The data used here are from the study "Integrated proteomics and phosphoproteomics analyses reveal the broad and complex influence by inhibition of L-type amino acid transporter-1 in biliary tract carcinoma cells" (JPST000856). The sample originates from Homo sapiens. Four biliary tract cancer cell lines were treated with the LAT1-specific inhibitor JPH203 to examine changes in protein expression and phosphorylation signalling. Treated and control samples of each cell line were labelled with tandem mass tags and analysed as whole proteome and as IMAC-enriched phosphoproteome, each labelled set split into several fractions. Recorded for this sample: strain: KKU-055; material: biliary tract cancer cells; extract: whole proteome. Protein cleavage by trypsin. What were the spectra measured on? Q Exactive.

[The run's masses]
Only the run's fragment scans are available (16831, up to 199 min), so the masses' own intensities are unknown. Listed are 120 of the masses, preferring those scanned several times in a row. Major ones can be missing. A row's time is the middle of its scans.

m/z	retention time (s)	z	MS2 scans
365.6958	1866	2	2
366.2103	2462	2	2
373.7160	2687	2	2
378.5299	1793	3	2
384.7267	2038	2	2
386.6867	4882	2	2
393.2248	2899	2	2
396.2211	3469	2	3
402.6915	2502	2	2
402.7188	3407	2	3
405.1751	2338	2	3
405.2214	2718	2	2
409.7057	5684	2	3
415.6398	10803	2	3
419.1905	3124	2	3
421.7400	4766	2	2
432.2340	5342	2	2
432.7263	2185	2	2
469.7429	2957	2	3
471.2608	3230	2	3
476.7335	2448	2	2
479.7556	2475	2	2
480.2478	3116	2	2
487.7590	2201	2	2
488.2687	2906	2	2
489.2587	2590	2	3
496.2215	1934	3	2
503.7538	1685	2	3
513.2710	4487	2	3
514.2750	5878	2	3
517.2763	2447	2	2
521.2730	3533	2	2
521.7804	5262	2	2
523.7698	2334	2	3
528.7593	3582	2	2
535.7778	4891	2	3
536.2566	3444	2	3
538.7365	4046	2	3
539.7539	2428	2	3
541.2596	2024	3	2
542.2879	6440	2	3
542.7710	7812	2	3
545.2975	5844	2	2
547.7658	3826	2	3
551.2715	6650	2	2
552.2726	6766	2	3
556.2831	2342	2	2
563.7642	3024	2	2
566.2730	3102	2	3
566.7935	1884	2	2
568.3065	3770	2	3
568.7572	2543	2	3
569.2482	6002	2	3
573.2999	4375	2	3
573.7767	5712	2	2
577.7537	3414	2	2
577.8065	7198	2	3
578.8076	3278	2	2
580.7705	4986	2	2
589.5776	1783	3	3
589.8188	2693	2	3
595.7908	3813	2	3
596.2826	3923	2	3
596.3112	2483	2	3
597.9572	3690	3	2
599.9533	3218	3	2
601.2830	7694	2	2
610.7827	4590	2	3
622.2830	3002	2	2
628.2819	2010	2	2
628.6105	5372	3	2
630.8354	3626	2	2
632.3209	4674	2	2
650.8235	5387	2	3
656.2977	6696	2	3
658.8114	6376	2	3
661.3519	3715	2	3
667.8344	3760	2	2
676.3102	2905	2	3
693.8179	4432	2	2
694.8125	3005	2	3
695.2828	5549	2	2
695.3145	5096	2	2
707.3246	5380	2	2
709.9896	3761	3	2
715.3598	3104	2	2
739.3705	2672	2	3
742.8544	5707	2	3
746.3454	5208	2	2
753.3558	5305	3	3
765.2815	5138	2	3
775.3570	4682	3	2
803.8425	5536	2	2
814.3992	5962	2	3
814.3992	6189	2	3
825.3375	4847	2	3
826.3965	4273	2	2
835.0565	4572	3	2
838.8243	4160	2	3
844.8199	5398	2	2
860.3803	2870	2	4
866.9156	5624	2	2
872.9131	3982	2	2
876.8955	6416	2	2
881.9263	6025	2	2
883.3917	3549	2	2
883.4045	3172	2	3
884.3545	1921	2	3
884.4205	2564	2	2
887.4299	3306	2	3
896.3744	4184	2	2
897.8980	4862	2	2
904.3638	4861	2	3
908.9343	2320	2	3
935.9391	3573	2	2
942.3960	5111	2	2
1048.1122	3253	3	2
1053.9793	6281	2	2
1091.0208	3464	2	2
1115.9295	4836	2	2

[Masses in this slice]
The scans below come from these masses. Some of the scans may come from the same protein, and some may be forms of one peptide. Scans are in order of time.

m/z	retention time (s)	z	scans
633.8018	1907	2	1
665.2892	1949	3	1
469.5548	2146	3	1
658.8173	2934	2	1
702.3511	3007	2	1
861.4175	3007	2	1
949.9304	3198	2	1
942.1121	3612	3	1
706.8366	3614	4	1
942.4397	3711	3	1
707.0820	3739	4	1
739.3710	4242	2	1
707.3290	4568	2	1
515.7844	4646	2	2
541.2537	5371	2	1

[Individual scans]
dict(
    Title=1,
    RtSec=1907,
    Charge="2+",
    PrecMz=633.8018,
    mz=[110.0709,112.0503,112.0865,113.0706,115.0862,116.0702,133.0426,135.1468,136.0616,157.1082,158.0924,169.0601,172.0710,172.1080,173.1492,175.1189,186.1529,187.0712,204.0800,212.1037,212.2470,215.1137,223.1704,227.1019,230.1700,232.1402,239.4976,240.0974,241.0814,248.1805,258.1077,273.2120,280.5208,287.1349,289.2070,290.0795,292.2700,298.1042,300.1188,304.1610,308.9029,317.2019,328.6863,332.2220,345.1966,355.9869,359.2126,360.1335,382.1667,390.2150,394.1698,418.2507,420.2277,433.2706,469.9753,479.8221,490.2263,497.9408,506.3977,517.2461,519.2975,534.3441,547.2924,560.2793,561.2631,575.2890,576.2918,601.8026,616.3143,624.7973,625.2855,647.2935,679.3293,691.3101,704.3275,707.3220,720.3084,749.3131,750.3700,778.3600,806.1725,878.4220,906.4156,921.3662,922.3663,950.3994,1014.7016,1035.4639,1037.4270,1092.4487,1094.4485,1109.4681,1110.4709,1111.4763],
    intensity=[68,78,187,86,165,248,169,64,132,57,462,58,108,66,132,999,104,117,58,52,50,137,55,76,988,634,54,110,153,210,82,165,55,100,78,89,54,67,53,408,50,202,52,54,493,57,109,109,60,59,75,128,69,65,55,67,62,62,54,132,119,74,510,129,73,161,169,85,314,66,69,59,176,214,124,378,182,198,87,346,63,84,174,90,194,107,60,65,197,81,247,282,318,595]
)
Possible peptides:
1) [TMT6plex]-STEC[Carbamidomethyl]AQEGR - confident
Interpreted peaks:
y1: 175.12
y2: 232.14
y5: 560.28
y6: 720.31
y8: 950.40
b1: 317.20
b2: 418.25
b3: 547.29
b4: 707.32
b5: 778.36
b6: 906.42
b7: 1035.46
y1-H2O: 157.11
y1-NH3: 158.09
y2-NH3: 215.11
a1: 289.21
a3: 519.30
a4: 679.33
a5: 750.37
a6: 878.42
precursor-H2O++: 624.80
precursor-NH3++: 625.29
int(C[Carbamidomethyl]AQ): 360.13
R-NH3 immonium: 112.09
C(cam) immonium: 133.04
intact tag: 230.17

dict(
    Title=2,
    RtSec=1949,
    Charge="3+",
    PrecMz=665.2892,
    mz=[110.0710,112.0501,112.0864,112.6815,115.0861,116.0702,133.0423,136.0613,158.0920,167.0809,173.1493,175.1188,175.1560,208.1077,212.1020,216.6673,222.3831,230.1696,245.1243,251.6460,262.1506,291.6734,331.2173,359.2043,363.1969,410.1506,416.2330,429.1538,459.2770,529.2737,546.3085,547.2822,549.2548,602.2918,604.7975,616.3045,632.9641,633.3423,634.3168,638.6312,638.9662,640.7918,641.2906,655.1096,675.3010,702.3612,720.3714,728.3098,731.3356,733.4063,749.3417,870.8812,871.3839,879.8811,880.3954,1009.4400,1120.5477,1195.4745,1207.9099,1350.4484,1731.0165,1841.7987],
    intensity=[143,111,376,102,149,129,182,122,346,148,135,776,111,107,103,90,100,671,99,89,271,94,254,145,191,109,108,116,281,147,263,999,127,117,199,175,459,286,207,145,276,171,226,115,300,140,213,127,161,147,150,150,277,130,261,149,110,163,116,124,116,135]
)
Possible peptides:
1) [TMT6plex]-TQSSSC[Carbamidomethyl]ERDS[Phospho]PSTSR - confident
Interpreted peaks:
y1: 175.12
y2: 262.15
y3: 363.20
y5: 547.28
b1: 331.22
b2: 459.28
b3: 546.31
b4: 633.34
b5: 720.37
b6: 880.40
b7: 1009.44
b9++: 640.79
y1-NH3: 158.09
y2-NH3: 245.12
y7-H3PO4: 731.34
b3-NH3: 529.27
b4-NH3: 616.30
b5-H2O: 702.36
b10-H3PO4++: 675.30
R-NH3 immonium: 112.09
C(cam) immonium: 133.04
intact tag: 230.17
b9++ M+1: 641.29

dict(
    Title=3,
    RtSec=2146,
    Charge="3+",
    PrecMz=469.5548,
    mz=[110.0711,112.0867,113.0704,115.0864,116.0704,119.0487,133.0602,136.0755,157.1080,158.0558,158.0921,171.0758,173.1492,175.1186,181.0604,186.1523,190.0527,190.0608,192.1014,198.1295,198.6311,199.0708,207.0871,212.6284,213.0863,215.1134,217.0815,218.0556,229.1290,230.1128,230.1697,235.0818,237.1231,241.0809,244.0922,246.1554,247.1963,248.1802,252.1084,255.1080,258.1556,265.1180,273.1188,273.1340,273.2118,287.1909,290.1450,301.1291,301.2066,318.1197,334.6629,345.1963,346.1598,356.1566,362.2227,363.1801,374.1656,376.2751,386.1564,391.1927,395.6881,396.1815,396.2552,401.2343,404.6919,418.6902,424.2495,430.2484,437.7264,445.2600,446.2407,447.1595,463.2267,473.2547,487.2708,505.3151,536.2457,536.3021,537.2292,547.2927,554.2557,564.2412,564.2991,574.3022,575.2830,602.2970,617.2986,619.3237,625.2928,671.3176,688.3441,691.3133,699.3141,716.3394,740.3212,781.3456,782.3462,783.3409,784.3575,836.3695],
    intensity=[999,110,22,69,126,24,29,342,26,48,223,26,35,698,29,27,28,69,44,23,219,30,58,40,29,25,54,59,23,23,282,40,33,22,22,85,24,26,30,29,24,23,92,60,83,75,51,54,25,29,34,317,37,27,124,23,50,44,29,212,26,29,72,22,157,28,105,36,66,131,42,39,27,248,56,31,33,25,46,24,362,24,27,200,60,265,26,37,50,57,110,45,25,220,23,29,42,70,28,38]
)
Possible peptides:
1) [TMT6plex]-DQENHYTDR - confident
Interpreted peaks:
y1: 175.12
y2: 290.15
y3: 391.19
y4: 554.26
y5: 691.31
y5++: 346.16
b1: 345.20
b2: 473.25
b3: 602.30
b4: 716.34
y1-H2O: 157.11
y1-NH3: 158.09
y2-NH3: 273.12
y3-NH3: 374.17
y4-H2O: 536.25
y4-NH3: 537.23
b4-NH3: 699.31
b5-NH3: 836.37
b5-NH3++: 418.69
a2: 445.26
a3: 574.30
a4: 688.34
int(TD-H2O): 199.07
int(TD): 217.08
int(YT-CO): 237.12
int(EN): 244.09
int(NH): 252.11
int(YT): 265.12
int(HY-CO): 273.13
int(HY): 301.13
H immonium: 110.07
R-NH3 immonium: 112.09
Y immonium: 136.08
intact tag: 230.17

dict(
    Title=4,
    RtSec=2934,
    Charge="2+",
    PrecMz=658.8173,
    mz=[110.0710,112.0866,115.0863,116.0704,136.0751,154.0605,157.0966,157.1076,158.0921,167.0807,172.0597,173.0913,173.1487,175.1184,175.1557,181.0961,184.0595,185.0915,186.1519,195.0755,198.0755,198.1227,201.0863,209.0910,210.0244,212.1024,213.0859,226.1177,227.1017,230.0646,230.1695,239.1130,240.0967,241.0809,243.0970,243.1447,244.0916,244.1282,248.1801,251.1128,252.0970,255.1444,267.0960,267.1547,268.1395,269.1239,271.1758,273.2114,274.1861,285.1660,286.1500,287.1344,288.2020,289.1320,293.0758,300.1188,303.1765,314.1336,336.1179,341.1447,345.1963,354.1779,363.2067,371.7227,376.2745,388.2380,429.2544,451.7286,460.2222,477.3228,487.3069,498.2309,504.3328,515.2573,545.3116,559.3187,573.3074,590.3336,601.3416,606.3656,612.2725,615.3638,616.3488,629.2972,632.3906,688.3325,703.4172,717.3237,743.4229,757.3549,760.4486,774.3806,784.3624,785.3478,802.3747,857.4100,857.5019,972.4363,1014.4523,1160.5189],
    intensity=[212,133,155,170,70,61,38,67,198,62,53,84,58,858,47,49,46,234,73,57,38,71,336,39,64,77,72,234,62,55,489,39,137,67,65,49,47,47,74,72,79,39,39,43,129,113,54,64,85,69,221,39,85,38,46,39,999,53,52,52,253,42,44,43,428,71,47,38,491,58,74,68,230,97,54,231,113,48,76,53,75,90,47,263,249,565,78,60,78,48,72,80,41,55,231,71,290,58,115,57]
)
Possible peptides:
1) [TMT6plex]-DDIDNPDQR - confident
Interpreted peaks:
y1: 175.12
y2: 303.18
y4: 515.26
y5: 629.30
y7: 857.41
y8: 972.44
b1: 345.20
b2: 460.22
b3: 573.31
b4: 688.33
b5: 802.37
b7: 1014.45
y1-H2O: 157.11
y1-NH3: 158.09
y2-H2O: 285.17
y2-NH3: 286.15
y4-NH3: 498.23
y5-NH3: 612.27
b5-H2O: 784.36
b5-NH3: 785.35
a3: 545.31
a5: 774.38
int(PDQ): 341.14
R-NH3 immonium: 112.09
intact tag: 230.17

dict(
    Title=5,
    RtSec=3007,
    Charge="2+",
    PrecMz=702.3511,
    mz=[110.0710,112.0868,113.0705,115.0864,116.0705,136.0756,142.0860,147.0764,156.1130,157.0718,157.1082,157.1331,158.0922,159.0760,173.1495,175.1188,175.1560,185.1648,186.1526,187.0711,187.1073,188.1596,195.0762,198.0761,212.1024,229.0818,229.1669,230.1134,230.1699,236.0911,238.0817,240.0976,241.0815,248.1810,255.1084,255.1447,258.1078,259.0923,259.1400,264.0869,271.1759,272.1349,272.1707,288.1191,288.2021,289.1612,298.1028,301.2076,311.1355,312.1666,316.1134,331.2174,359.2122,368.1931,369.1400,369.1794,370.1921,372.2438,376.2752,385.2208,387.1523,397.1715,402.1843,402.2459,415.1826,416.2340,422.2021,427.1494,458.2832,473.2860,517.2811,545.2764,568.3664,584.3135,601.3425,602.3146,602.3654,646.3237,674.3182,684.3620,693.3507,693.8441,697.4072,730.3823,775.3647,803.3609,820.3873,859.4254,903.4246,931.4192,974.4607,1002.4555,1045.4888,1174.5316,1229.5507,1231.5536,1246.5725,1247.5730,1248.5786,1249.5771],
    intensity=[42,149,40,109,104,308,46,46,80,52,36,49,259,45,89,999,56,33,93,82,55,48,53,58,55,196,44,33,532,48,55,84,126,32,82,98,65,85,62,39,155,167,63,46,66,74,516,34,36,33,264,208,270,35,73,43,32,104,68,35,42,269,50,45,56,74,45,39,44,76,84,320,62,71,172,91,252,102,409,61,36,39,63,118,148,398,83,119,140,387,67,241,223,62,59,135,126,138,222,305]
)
Possible peptides:
1) [TMT6plex]-EGEEEQAINR - confident
Interpreted peaks:
y1: 175.12
y2: 289.16
y3: 402.25
y4: 473.29
y5: 601.34
y6: 730.38
y7: 859.43
y9: 1045.49
b1: 359.21
b2: 416.23
b3: 545.28
b4: 674.32
b5: 803.36
b6: 931.42
b7: 1002.46
y1-H2O: 157.11
y1-NH3: 158.09
y2-NH3: 272.13
y3-NH3: 385.22
y5-NH3: 584.31
a1: 331.22
a3: 517.28
a4: 646.32
a5: 775.36
a6: 903.42
a7: 974.46
precursor-H2O++: 693.35
precursor-NH3++: 693.84
int(GEE-H2O): 298.10
int(GEE): 316.11
int(EEQ-H2O): 369.14
int(EEQ): 387.15
R-NH3 immonium: 112.09
intact tag: 230.17

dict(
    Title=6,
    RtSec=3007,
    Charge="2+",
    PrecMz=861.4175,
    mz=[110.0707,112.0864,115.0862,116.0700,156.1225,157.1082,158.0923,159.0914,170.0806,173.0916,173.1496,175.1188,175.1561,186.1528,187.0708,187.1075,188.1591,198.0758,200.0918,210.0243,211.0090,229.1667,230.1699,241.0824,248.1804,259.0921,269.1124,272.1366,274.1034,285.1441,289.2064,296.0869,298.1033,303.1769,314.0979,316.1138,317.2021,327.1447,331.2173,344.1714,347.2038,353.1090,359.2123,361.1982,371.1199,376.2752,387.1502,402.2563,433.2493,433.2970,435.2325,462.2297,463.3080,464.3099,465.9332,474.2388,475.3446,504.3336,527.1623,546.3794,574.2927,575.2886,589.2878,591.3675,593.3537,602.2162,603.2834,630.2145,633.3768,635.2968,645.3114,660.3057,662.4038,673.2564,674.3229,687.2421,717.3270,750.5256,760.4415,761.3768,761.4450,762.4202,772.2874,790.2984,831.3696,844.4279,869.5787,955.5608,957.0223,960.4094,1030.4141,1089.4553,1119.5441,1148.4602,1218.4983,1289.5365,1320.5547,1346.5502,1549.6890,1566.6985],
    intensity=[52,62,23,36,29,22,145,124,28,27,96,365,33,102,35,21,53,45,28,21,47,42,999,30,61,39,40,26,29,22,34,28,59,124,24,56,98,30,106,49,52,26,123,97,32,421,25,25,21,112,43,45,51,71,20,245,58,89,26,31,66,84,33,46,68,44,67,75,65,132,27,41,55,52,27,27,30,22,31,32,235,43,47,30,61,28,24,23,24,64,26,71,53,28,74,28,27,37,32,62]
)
Possible peptides:
1) [TMT6plex]-EDEGGNEEEAGK[TMT6plex] - confident
Interpreted peaks:
y1: 376.28
y2: 433.30
y3: 504.33
y4: 633.38
y5: 762.42
y9: 1119.54
b1: 359.21
b2: 474.24
b3: 603.28
b4: 660.31
b5: 717.33
b6: 831.37
b7: 960.41
b8: 1089.46
b9: 1218.50
b10: 1289.54
b11: 1346.55
a1: 331.22
a3: 575.29
int(EEAG): 387.15
intact tag: 230.17

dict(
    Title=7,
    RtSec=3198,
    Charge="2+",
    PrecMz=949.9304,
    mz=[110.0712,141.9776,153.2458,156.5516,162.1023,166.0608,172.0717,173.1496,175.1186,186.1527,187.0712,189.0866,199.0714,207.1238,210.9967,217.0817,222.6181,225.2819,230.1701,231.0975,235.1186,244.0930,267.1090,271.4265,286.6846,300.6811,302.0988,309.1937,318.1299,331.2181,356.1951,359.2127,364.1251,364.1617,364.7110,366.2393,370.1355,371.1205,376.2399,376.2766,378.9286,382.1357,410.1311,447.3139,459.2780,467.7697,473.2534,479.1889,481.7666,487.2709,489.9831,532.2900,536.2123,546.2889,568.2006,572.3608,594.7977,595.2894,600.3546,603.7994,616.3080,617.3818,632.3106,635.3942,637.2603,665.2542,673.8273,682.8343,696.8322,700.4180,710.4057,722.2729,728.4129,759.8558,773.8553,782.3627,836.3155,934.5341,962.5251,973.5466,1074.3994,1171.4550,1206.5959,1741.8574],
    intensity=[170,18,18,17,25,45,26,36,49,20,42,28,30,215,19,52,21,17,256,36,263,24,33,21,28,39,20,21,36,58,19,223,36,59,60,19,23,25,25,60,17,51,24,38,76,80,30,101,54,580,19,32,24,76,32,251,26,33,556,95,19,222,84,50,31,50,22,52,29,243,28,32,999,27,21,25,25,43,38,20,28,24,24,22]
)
Possible peptides:
1) [TMT6plex]-EQLQPHEN[Deamidated]GEGNSET - confident
Interpreted peaks:
y10: 1074.40
y11: 1171.46
b1: 359.21
b2: 487.27
b3: 600.35
b4: 728.41
b6: 962.53
b7++: 546.29
b8: 1206.60
b8++: 603.80
b9++: 632.31
b10++: 696.83
b12++: 782.36
y2-H2O: 231.10
y3-H2O: 318.13
b4-H2O: 710.41
b8-H2O++: 594.80
b8-NH3++: 595.29
b12-NH3++: 773.86
a1: 331.22
a2: 459.28
a3: 572.36
a4: 700.42
a6: 934.53
int(GN): 172.07
int(GE): 187.07
int(SE-CO): 189.09
int(SE-H2O): 199.07
int(PH-CO): 207.12
int(SE): 217.08
int(PH): 235.12
int(GEG): 244.09
int(HE): 267.11
int(EN[Deamidated]G): 302.10
int(HEN[Deamidated]-H2O): 364.13
int(PHE): 364.16
int(HEN[Deamidated]): 382.14
int(PHEN[Deamidated]): 479.19
int(PHEN[Deamidated]G): 536.21
int(PHEN[Deamidated]GE): 665.25
H immonium: 110.07
intact tag: 230.17

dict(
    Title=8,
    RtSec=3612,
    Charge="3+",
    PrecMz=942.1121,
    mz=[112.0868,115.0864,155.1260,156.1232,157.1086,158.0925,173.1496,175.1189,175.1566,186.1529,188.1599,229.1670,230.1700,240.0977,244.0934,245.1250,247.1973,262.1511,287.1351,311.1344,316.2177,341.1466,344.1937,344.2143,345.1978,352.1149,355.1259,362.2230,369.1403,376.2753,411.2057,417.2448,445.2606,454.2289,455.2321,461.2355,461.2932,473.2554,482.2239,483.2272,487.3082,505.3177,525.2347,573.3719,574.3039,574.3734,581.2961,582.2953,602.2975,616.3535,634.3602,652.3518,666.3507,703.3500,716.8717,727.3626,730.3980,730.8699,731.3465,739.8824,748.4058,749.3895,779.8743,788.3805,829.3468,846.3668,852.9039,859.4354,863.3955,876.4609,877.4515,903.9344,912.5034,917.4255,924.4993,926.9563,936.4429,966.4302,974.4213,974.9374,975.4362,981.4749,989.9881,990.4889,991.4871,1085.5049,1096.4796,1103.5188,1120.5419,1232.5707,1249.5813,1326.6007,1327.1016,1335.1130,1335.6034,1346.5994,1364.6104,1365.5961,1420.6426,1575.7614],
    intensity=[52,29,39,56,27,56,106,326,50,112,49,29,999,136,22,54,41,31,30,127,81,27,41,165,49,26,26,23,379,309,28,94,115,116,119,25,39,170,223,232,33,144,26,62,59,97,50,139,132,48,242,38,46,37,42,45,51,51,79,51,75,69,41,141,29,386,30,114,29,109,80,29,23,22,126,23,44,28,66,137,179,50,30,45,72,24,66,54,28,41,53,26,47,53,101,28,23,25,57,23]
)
Possible peptides:
1) [TMT6plex]-NEEEDQK[TMT6plex]EDEEDQNEEK[TMT6plex] - confident
Interpreted peaks:
y1: 376.28
y2: 505.32
y3: 634.36
y4: 748.41
y5: 876.46
y6: 991.49
y7: 1120.54
y8: 1249.58
y9: 1364.61
y12++: 989.99
b1: 344.21
b2: 473.26
b3: 602.30
b4: 731.35
b5: 846.37
b6: 974.42
b7++: 666.35
b8++: 730.87
b9: 1575.76
b9++: 788.38
b10++: 852.90
b11++: 917.43
b12++: 974.94
y2-H2O: 487.31
y3-H2O: 616.35
y4-H2O: 730.40
y5-NH3: 859.44
y7-NH3: 1103.52
y8-NH3: 1232.57
y9-H2O: 1346.60
y12-NH3++: 981.47
b5-NH3: 829.35
b9-NH3++: 779.87
b12-NH3++: 966.43
a1: 316.22
a2: 445.26
a3: 574.30
a4: 703.35
precursor-NH3+++: 936.44
intact tag: 230.17
b12++ M+1: 975.44
y12++ M+1: 990.49

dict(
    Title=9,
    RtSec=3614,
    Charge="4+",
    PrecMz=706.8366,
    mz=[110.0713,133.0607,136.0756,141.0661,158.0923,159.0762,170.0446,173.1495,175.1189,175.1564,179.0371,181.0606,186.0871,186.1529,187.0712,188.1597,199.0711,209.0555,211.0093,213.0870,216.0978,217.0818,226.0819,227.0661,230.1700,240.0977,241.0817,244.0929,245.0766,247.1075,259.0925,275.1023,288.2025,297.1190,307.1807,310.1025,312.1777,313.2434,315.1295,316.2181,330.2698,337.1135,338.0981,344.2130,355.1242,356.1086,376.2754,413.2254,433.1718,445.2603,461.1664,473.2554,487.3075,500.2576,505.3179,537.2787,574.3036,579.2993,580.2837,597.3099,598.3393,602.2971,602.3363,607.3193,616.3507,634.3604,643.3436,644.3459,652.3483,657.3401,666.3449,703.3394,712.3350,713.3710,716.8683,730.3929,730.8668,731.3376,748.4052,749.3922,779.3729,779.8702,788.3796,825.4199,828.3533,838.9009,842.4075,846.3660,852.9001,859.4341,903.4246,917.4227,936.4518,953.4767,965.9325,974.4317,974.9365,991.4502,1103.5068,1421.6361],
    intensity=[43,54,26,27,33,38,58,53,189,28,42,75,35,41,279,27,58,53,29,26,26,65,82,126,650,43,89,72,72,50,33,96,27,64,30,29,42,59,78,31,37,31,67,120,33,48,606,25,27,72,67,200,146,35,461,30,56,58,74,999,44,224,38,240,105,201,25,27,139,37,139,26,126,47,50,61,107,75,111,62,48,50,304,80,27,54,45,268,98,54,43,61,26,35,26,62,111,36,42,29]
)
The same neutral mass as scan 8, in a different charge state and at about the same time. The peaks in common include scan 8's b9++, b10++, b11++, b12++, y1, y2, y3 and y4.
Possible peptides:
1) [TMT6plex]-NEEEDQK[TMT6plex]EDEEDQNEEK[TMT6plex] - confident
Interpreted peaks:
y1: 376.28
y2: 505.32
y3: 634.36
y4: 748.41
b1: 344.21
b2: 473.26
b3: 602.30
b4: 731.34
b5: 846.37
b6: 974.43
b7++: 666.34
b8++: 730.87
b9++: 788.38
b10++: 852.90
b11++: 917.42
b12++: 974.94
y2-H2O: 487.31
y3-H2O: 616.35
y4-H2O: 730.39
y5-NH3: 859.43
y7-NH3: 1103.51
b5-H2O: 828.35
b7-H2O++: 657.34
b9-H2O++: 779.37
b9-NH3++: 779.87
b12-H2O++: 965.93
a1: 316.22
a2: 445.26
a3: 574.30
int(DQ-CO): 216.10
int(ED-CO): 217.08
int(ED-H2O): 227.07
int(EE-H2O): 241.08
int(DQ): 244.09
int(ED): 245.08
int(EE): 259.09
int(K[TMT6plex]ED): 602.34
intact tag: 230.17

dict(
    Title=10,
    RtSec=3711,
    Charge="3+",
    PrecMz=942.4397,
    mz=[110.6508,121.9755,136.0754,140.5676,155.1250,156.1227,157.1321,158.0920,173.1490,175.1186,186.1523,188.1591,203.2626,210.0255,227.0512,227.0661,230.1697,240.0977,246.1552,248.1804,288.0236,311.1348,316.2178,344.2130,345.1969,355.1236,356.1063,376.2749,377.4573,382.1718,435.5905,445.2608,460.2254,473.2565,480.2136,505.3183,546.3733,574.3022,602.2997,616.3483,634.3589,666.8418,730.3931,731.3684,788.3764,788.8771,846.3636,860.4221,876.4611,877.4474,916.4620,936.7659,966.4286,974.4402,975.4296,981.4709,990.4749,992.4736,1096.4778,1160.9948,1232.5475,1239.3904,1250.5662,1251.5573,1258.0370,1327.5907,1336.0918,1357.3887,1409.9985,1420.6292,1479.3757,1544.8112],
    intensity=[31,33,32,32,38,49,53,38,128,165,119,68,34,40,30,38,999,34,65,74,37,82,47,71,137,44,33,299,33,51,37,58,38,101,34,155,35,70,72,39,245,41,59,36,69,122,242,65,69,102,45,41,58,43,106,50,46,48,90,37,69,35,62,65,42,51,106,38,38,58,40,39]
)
Against scan 9, the neutral mass is about 0.98 Da heavier. The peaks in common include that scan's b1, b2, b3, b5, b9++, y1, y2 and y3.
Possible peptides:
1) [TMT6plex]-NEEEDQK[TMT6plex]EDEEDQN[Deamidated]EEK[TMT6plex] - probable
2) [TMT6plex]-NEEEDQK[TMT6plex]EDEEDQ[Deamidated]NEEK[TMT6plex] - unlikely
The peaks do not settle the modification site.
Interpreted peaks (first sequence):
y1: 376.27
y2: 505.32
y3: 634.36
y5: 877.45
y6: 992.47
y8: 1250.57
y12++: 990.47
b1: 344.21
b2: 473.26
b3: 602.30
b5: 846.36
b9++: 788.38
b14++: 1096.48
b15++: 1160.99
y3-H2O: 616.35
y4-H2O: 731.37
y5-NH3: 860.42
y8-H2O: 1232.55
y12-H2O++: 981.47
b12-NH3++: 966.43
a1: 316.22
a2: 445.26
a3: 574.30
precursor-NH3+++: 936.77
int(EDQK[TMT6plex]): 730.39
intact tag: 230.17
b9++ M+1: 788.88

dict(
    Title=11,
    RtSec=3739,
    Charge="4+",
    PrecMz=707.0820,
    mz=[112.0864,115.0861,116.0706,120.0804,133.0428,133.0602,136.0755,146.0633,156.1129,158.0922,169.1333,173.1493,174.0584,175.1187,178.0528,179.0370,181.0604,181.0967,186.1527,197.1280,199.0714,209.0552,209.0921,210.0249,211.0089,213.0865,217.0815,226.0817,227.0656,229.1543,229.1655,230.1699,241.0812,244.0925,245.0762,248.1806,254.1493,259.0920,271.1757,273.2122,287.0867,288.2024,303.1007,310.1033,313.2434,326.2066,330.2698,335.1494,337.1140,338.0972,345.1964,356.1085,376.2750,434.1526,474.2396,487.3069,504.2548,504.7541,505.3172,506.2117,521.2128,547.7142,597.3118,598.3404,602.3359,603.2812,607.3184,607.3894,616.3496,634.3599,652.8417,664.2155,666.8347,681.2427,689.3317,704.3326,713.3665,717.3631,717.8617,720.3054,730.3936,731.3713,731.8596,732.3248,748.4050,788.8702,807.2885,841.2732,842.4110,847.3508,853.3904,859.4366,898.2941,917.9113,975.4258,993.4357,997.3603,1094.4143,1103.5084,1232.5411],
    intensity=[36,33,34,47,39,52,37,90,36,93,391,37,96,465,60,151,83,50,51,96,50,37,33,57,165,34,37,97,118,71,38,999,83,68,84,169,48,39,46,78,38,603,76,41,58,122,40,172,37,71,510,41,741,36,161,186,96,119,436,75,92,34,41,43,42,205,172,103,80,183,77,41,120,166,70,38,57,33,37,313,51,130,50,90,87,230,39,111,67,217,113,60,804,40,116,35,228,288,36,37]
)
Same neutral mass as scan 10, at another charge and at about the same time. A modification may sit on another residue here, which would move the fragments between the two sites. The peaks in common include that scan's y1, y2 and y3.
Possible peptides:
1) [TMT6plex]-N[Deamidated]EEEDQK[TMT6plex]EDEEDQNEEK[TMT6plex] - confident
Interpreted peaks:
y1: 376.28
y2: 505.32
y3: 634.36
y4: 748.41
b1: 345.20
b2: 474.24
b3: 603.28
b4: 732.32
b5: 847.35
b7++: 666.83
b9++: 788.87
b10++: 853.39
b11++: 917.91
y2-H2O: 487.31
y3-H2O: 616.35
y4-H2O: 730.39
y5-NH3: 859.44
y7-NH3: 1103.51
y8-NH3: 1232.54
a4: 704.33
int(K[TMT6plex]ED): 602.34
int(K[TMT6plex]EDE): 731.37
intact tag: 230.17

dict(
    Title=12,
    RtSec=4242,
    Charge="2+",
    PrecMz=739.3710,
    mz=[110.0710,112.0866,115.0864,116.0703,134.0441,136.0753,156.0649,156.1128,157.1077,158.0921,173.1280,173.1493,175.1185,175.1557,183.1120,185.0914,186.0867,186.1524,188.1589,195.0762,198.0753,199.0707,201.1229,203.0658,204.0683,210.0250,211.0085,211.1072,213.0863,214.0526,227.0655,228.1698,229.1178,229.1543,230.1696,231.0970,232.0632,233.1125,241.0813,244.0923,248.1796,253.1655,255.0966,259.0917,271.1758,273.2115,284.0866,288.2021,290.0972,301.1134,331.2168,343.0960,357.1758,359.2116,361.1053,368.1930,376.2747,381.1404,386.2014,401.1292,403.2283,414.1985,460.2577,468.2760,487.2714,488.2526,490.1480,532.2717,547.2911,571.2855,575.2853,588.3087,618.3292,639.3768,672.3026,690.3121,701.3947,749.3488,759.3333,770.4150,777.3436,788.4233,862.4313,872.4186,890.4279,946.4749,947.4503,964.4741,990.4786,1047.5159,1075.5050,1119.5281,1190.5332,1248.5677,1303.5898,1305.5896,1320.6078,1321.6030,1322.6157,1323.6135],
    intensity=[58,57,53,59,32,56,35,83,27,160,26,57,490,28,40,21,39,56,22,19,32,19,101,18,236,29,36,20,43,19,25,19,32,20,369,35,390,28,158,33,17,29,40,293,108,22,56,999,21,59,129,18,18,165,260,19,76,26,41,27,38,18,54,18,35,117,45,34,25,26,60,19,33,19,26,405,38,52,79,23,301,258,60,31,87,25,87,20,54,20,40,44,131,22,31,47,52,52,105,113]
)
Possible peptides:
1) [TMT6plex]-EESDSLGQDLR - confident
Interpreted peaks:
y1: 175.12
y2: 288.20
y3: 403.23
y5: 588.31
y6: 701.39
y7: 788.42
y9: 990.48
y10: 1119.53
b1: 359.21
b2: 488.25
b3: 575.29
b4: 690.31
b5: 777.34
b6: 890.43
b7: 947.45
b8: 1075.51
b9: 1190.53
y1-H2O: 157.11
y1-NH3: 158.09
y2-NH3: 271.18
y3-NH3: 386.20
y5-NH3: 571.29
y7-H2O: 770.42
b4-H2O: 672.30
b5-H2O: 759.33
b6-H2O: 872.42
a1: 331.22
a2: 460.26
a3: 547.29
a5: 749.35
a6: 862.43
a8: 1047.52
int(SL-CO): 173.13
int(SL-H2O): 183.11
int(GQ): 186.09
int(SL): 201.12
int(SD): 203.07
int(DL): 229.12
int(QD): 244.09
int(SDS): 290.10
int(GQD): 301.11
int(QDL): 357.18
int(LGQD): 414.20
R-NH3 immonium: 112.09
intact tag: 230.17

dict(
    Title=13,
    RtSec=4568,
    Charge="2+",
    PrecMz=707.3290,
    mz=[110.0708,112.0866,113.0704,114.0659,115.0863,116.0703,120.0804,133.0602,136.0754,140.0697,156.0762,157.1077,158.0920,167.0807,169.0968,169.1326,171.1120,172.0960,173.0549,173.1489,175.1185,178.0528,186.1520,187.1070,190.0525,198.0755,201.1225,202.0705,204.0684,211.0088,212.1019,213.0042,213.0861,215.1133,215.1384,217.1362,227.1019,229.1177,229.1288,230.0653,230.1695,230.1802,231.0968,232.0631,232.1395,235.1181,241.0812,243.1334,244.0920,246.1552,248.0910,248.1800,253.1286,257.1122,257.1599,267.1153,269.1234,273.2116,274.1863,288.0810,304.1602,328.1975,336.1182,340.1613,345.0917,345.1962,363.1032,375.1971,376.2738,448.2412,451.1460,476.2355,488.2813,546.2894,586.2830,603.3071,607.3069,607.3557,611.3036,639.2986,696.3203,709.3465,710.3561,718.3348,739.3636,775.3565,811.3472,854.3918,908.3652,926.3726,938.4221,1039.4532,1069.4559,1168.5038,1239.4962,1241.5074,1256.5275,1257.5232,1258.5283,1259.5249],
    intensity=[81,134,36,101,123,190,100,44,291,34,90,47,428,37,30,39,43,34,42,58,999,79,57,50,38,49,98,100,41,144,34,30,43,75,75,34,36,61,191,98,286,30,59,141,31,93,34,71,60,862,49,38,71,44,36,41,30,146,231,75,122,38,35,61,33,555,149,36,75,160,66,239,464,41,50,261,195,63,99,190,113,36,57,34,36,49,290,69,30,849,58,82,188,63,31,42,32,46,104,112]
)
Possible peptides:
1) [TMT6plex]-DMYGDDLEAR - confident
Interpreted peaks:
y1: 175.12
y2: 246.16
y3: 375.20
y4: 488.28
y5: 603.31
y6: 718.33
y7: 775.36
y8: 938.42
y9: 1069.46
b1: 345.20
b2: 476.24
b3: 639.30
b4: 696.32
b5: 811.35
b6: 926.37
b7: 1039.45
b8: 1168.50
y1-H2O: 157.11
y1-NH3: 158.09
y2-NH3: 229.13
y5-NH3: 586.28
b6-H2O: 908.37
a2: 448.24
a3: 611.30
int(GD): 173.05
int(DL-CO): 201.12
int(LE-CO): 215.14
int(DL): 229.12
int(LE): 243.13
int(GDD): 288.08
int(YGD): 336.12
int(YGDD): 451.15
R-NH3 immonium: 112.09
Y immonium: 136.08
intact tag: 230.17

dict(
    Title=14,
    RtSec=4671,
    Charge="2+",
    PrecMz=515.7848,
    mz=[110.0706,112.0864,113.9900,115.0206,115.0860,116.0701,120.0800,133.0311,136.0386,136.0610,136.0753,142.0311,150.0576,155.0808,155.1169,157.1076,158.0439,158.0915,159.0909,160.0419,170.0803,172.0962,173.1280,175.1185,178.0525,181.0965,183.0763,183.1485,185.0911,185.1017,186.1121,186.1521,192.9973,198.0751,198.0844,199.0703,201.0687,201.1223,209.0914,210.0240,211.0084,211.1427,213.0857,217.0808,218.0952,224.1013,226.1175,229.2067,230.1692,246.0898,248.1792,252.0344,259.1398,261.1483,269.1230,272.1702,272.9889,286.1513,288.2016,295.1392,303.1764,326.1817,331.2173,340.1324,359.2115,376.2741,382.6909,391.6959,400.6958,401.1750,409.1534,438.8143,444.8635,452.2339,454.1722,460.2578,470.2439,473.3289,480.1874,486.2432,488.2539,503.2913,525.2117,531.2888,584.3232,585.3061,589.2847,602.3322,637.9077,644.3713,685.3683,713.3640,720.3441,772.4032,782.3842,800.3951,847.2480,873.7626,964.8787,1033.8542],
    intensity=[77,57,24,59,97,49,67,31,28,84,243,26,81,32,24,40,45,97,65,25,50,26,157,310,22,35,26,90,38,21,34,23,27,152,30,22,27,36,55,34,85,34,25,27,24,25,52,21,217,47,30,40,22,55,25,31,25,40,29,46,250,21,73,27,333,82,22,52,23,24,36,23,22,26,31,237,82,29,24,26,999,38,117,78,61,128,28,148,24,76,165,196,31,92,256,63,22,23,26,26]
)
Possible peptides: no confident match

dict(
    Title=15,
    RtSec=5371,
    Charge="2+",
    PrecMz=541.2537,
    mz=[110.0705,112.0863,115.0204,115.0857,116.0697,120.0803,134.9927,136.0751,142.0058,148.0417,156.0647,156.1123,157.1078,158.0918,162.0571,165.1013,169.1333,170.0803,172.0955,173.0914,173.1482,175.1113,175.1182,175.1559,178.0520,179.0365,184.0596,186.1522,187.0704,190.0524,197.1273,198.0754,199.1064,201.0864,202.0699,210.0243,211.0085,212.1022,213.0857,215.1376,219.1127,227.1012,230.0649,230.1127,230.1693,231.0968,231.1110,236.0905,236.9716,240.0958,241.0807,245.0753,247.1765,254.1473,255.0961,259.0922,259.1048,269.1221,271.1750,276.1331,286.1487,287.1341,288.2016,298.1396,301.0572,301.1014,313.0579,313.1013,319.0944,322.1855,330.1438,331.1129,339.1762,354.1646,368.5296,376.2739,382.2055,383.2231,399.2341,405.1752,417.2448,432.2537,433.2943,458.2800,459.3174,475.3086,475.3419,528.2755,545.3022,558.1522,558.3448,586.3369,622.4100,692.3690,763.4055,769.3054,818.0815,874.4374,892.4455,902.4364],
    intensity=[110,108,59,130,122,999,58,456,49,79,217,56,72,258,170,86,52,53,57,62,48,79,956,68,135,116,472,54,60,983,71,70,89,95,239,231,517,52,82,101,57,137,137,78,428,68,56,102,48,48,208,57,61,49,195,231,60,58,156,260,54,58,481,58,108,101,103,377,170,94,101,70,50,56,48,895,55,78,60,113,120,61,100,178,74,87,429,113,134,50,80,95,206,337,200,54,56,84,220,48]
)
Possible peptides:
1) [Acetyl]-M[Oxidation]EAFQELR - confident
Interpreted peaks:
y1: 175.12
y2: 288.20
y3: 417.24
y4: 545.30
y5: 692.37
y6: 763.41
y6++: 382.21
y7: 892.45
b1: 190.05
b2: 319.09
y1-H2O: 157.11
y1-NH3: 158.09
y2-NH3: 271.18
y3-H2O: 399.23
y4-NH3: 528.28
y7-H2O: 874.44
b2-CH4SO: 255.10
a1: 162.06
int(FQE): 405.18
R-NH3 immonium: 112.09
F immonium: 120.08

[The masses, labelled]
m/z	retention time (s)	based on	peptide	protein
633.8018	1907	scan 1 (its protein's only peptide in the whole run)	[TMT6plex]-STEC[Carbamidomethyl]AQEGR	MCM3AP (rests on one peptide)
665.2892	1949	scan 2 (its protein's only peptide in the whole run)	[TMT6plex]-TQSSSC[Carbamidomethyl]ERDS[Phospho]PSTSR	CASK (rests on one peptide)
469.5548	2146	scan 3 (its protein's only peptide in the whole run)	[TMT6plex]-DQENHYTDR	NSRP1 (rests on one peptide)
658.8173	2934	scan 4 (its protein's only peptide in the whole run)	[TMT6plex]-DDIDNPDQR	ABCD4 (rests on one peptide)
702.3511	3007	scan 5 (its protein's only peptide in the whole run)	[TMT6plex]-EGEEEQAINR	HEATR1 (rests on one peptide)
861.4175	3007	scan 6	[TMT6plex]-EDEGGNEEEAGK[TMT6plex]	HMGN5
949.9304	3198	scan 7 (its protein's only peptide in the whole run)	[TMT6plex]-EQLQPHEN[Deamidated]GEGNSET	ITGAV (rests on one peptide)
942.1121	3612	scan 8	[TMT6plex]-NEEEDQK[TMT6plex]EDEEDQNEEK[TMT6plex]	HMGN5
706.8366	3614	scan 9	[TMT6plex]-NEEEDQK[TMT6plex]EDEEDQNEEK[TMT6plex]	HMGN5
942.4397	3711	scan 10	[TMT6plex]-NEEEDQK[TMT6plex]EDEEDQN[Deamidated]EEK[TMT6plex] (site uncertain)	HMGN5
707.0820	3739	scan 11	[TMT6plex]-N[Deamidated]EEEDQK[TMT6plex]EDEEDQNEEK[TMT6plex]	HMGN5
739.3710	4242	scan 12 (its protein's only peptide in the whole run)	[TMT6plex]-EESDSLGQDLR	DAPK3 (rests on one peptide)
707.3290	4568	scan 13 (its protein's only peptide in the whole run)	[TMT6plex]-DMYGDDLEAR	SNW1 (rests on one peptide)
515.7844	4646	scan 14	unlabelled	-
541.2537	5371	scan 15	[Acetyl]-M[Oxidation]EAFQELR	CHAMP1

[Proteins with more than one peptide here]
- Scans 6, 8, 9, 10 and 11: 2 peptides of High mobility group nucleosome-binding domain-containing protein 5 (HMGN5, P82970). These scans cover residues 125-141 and 240-251 of its 282 residues.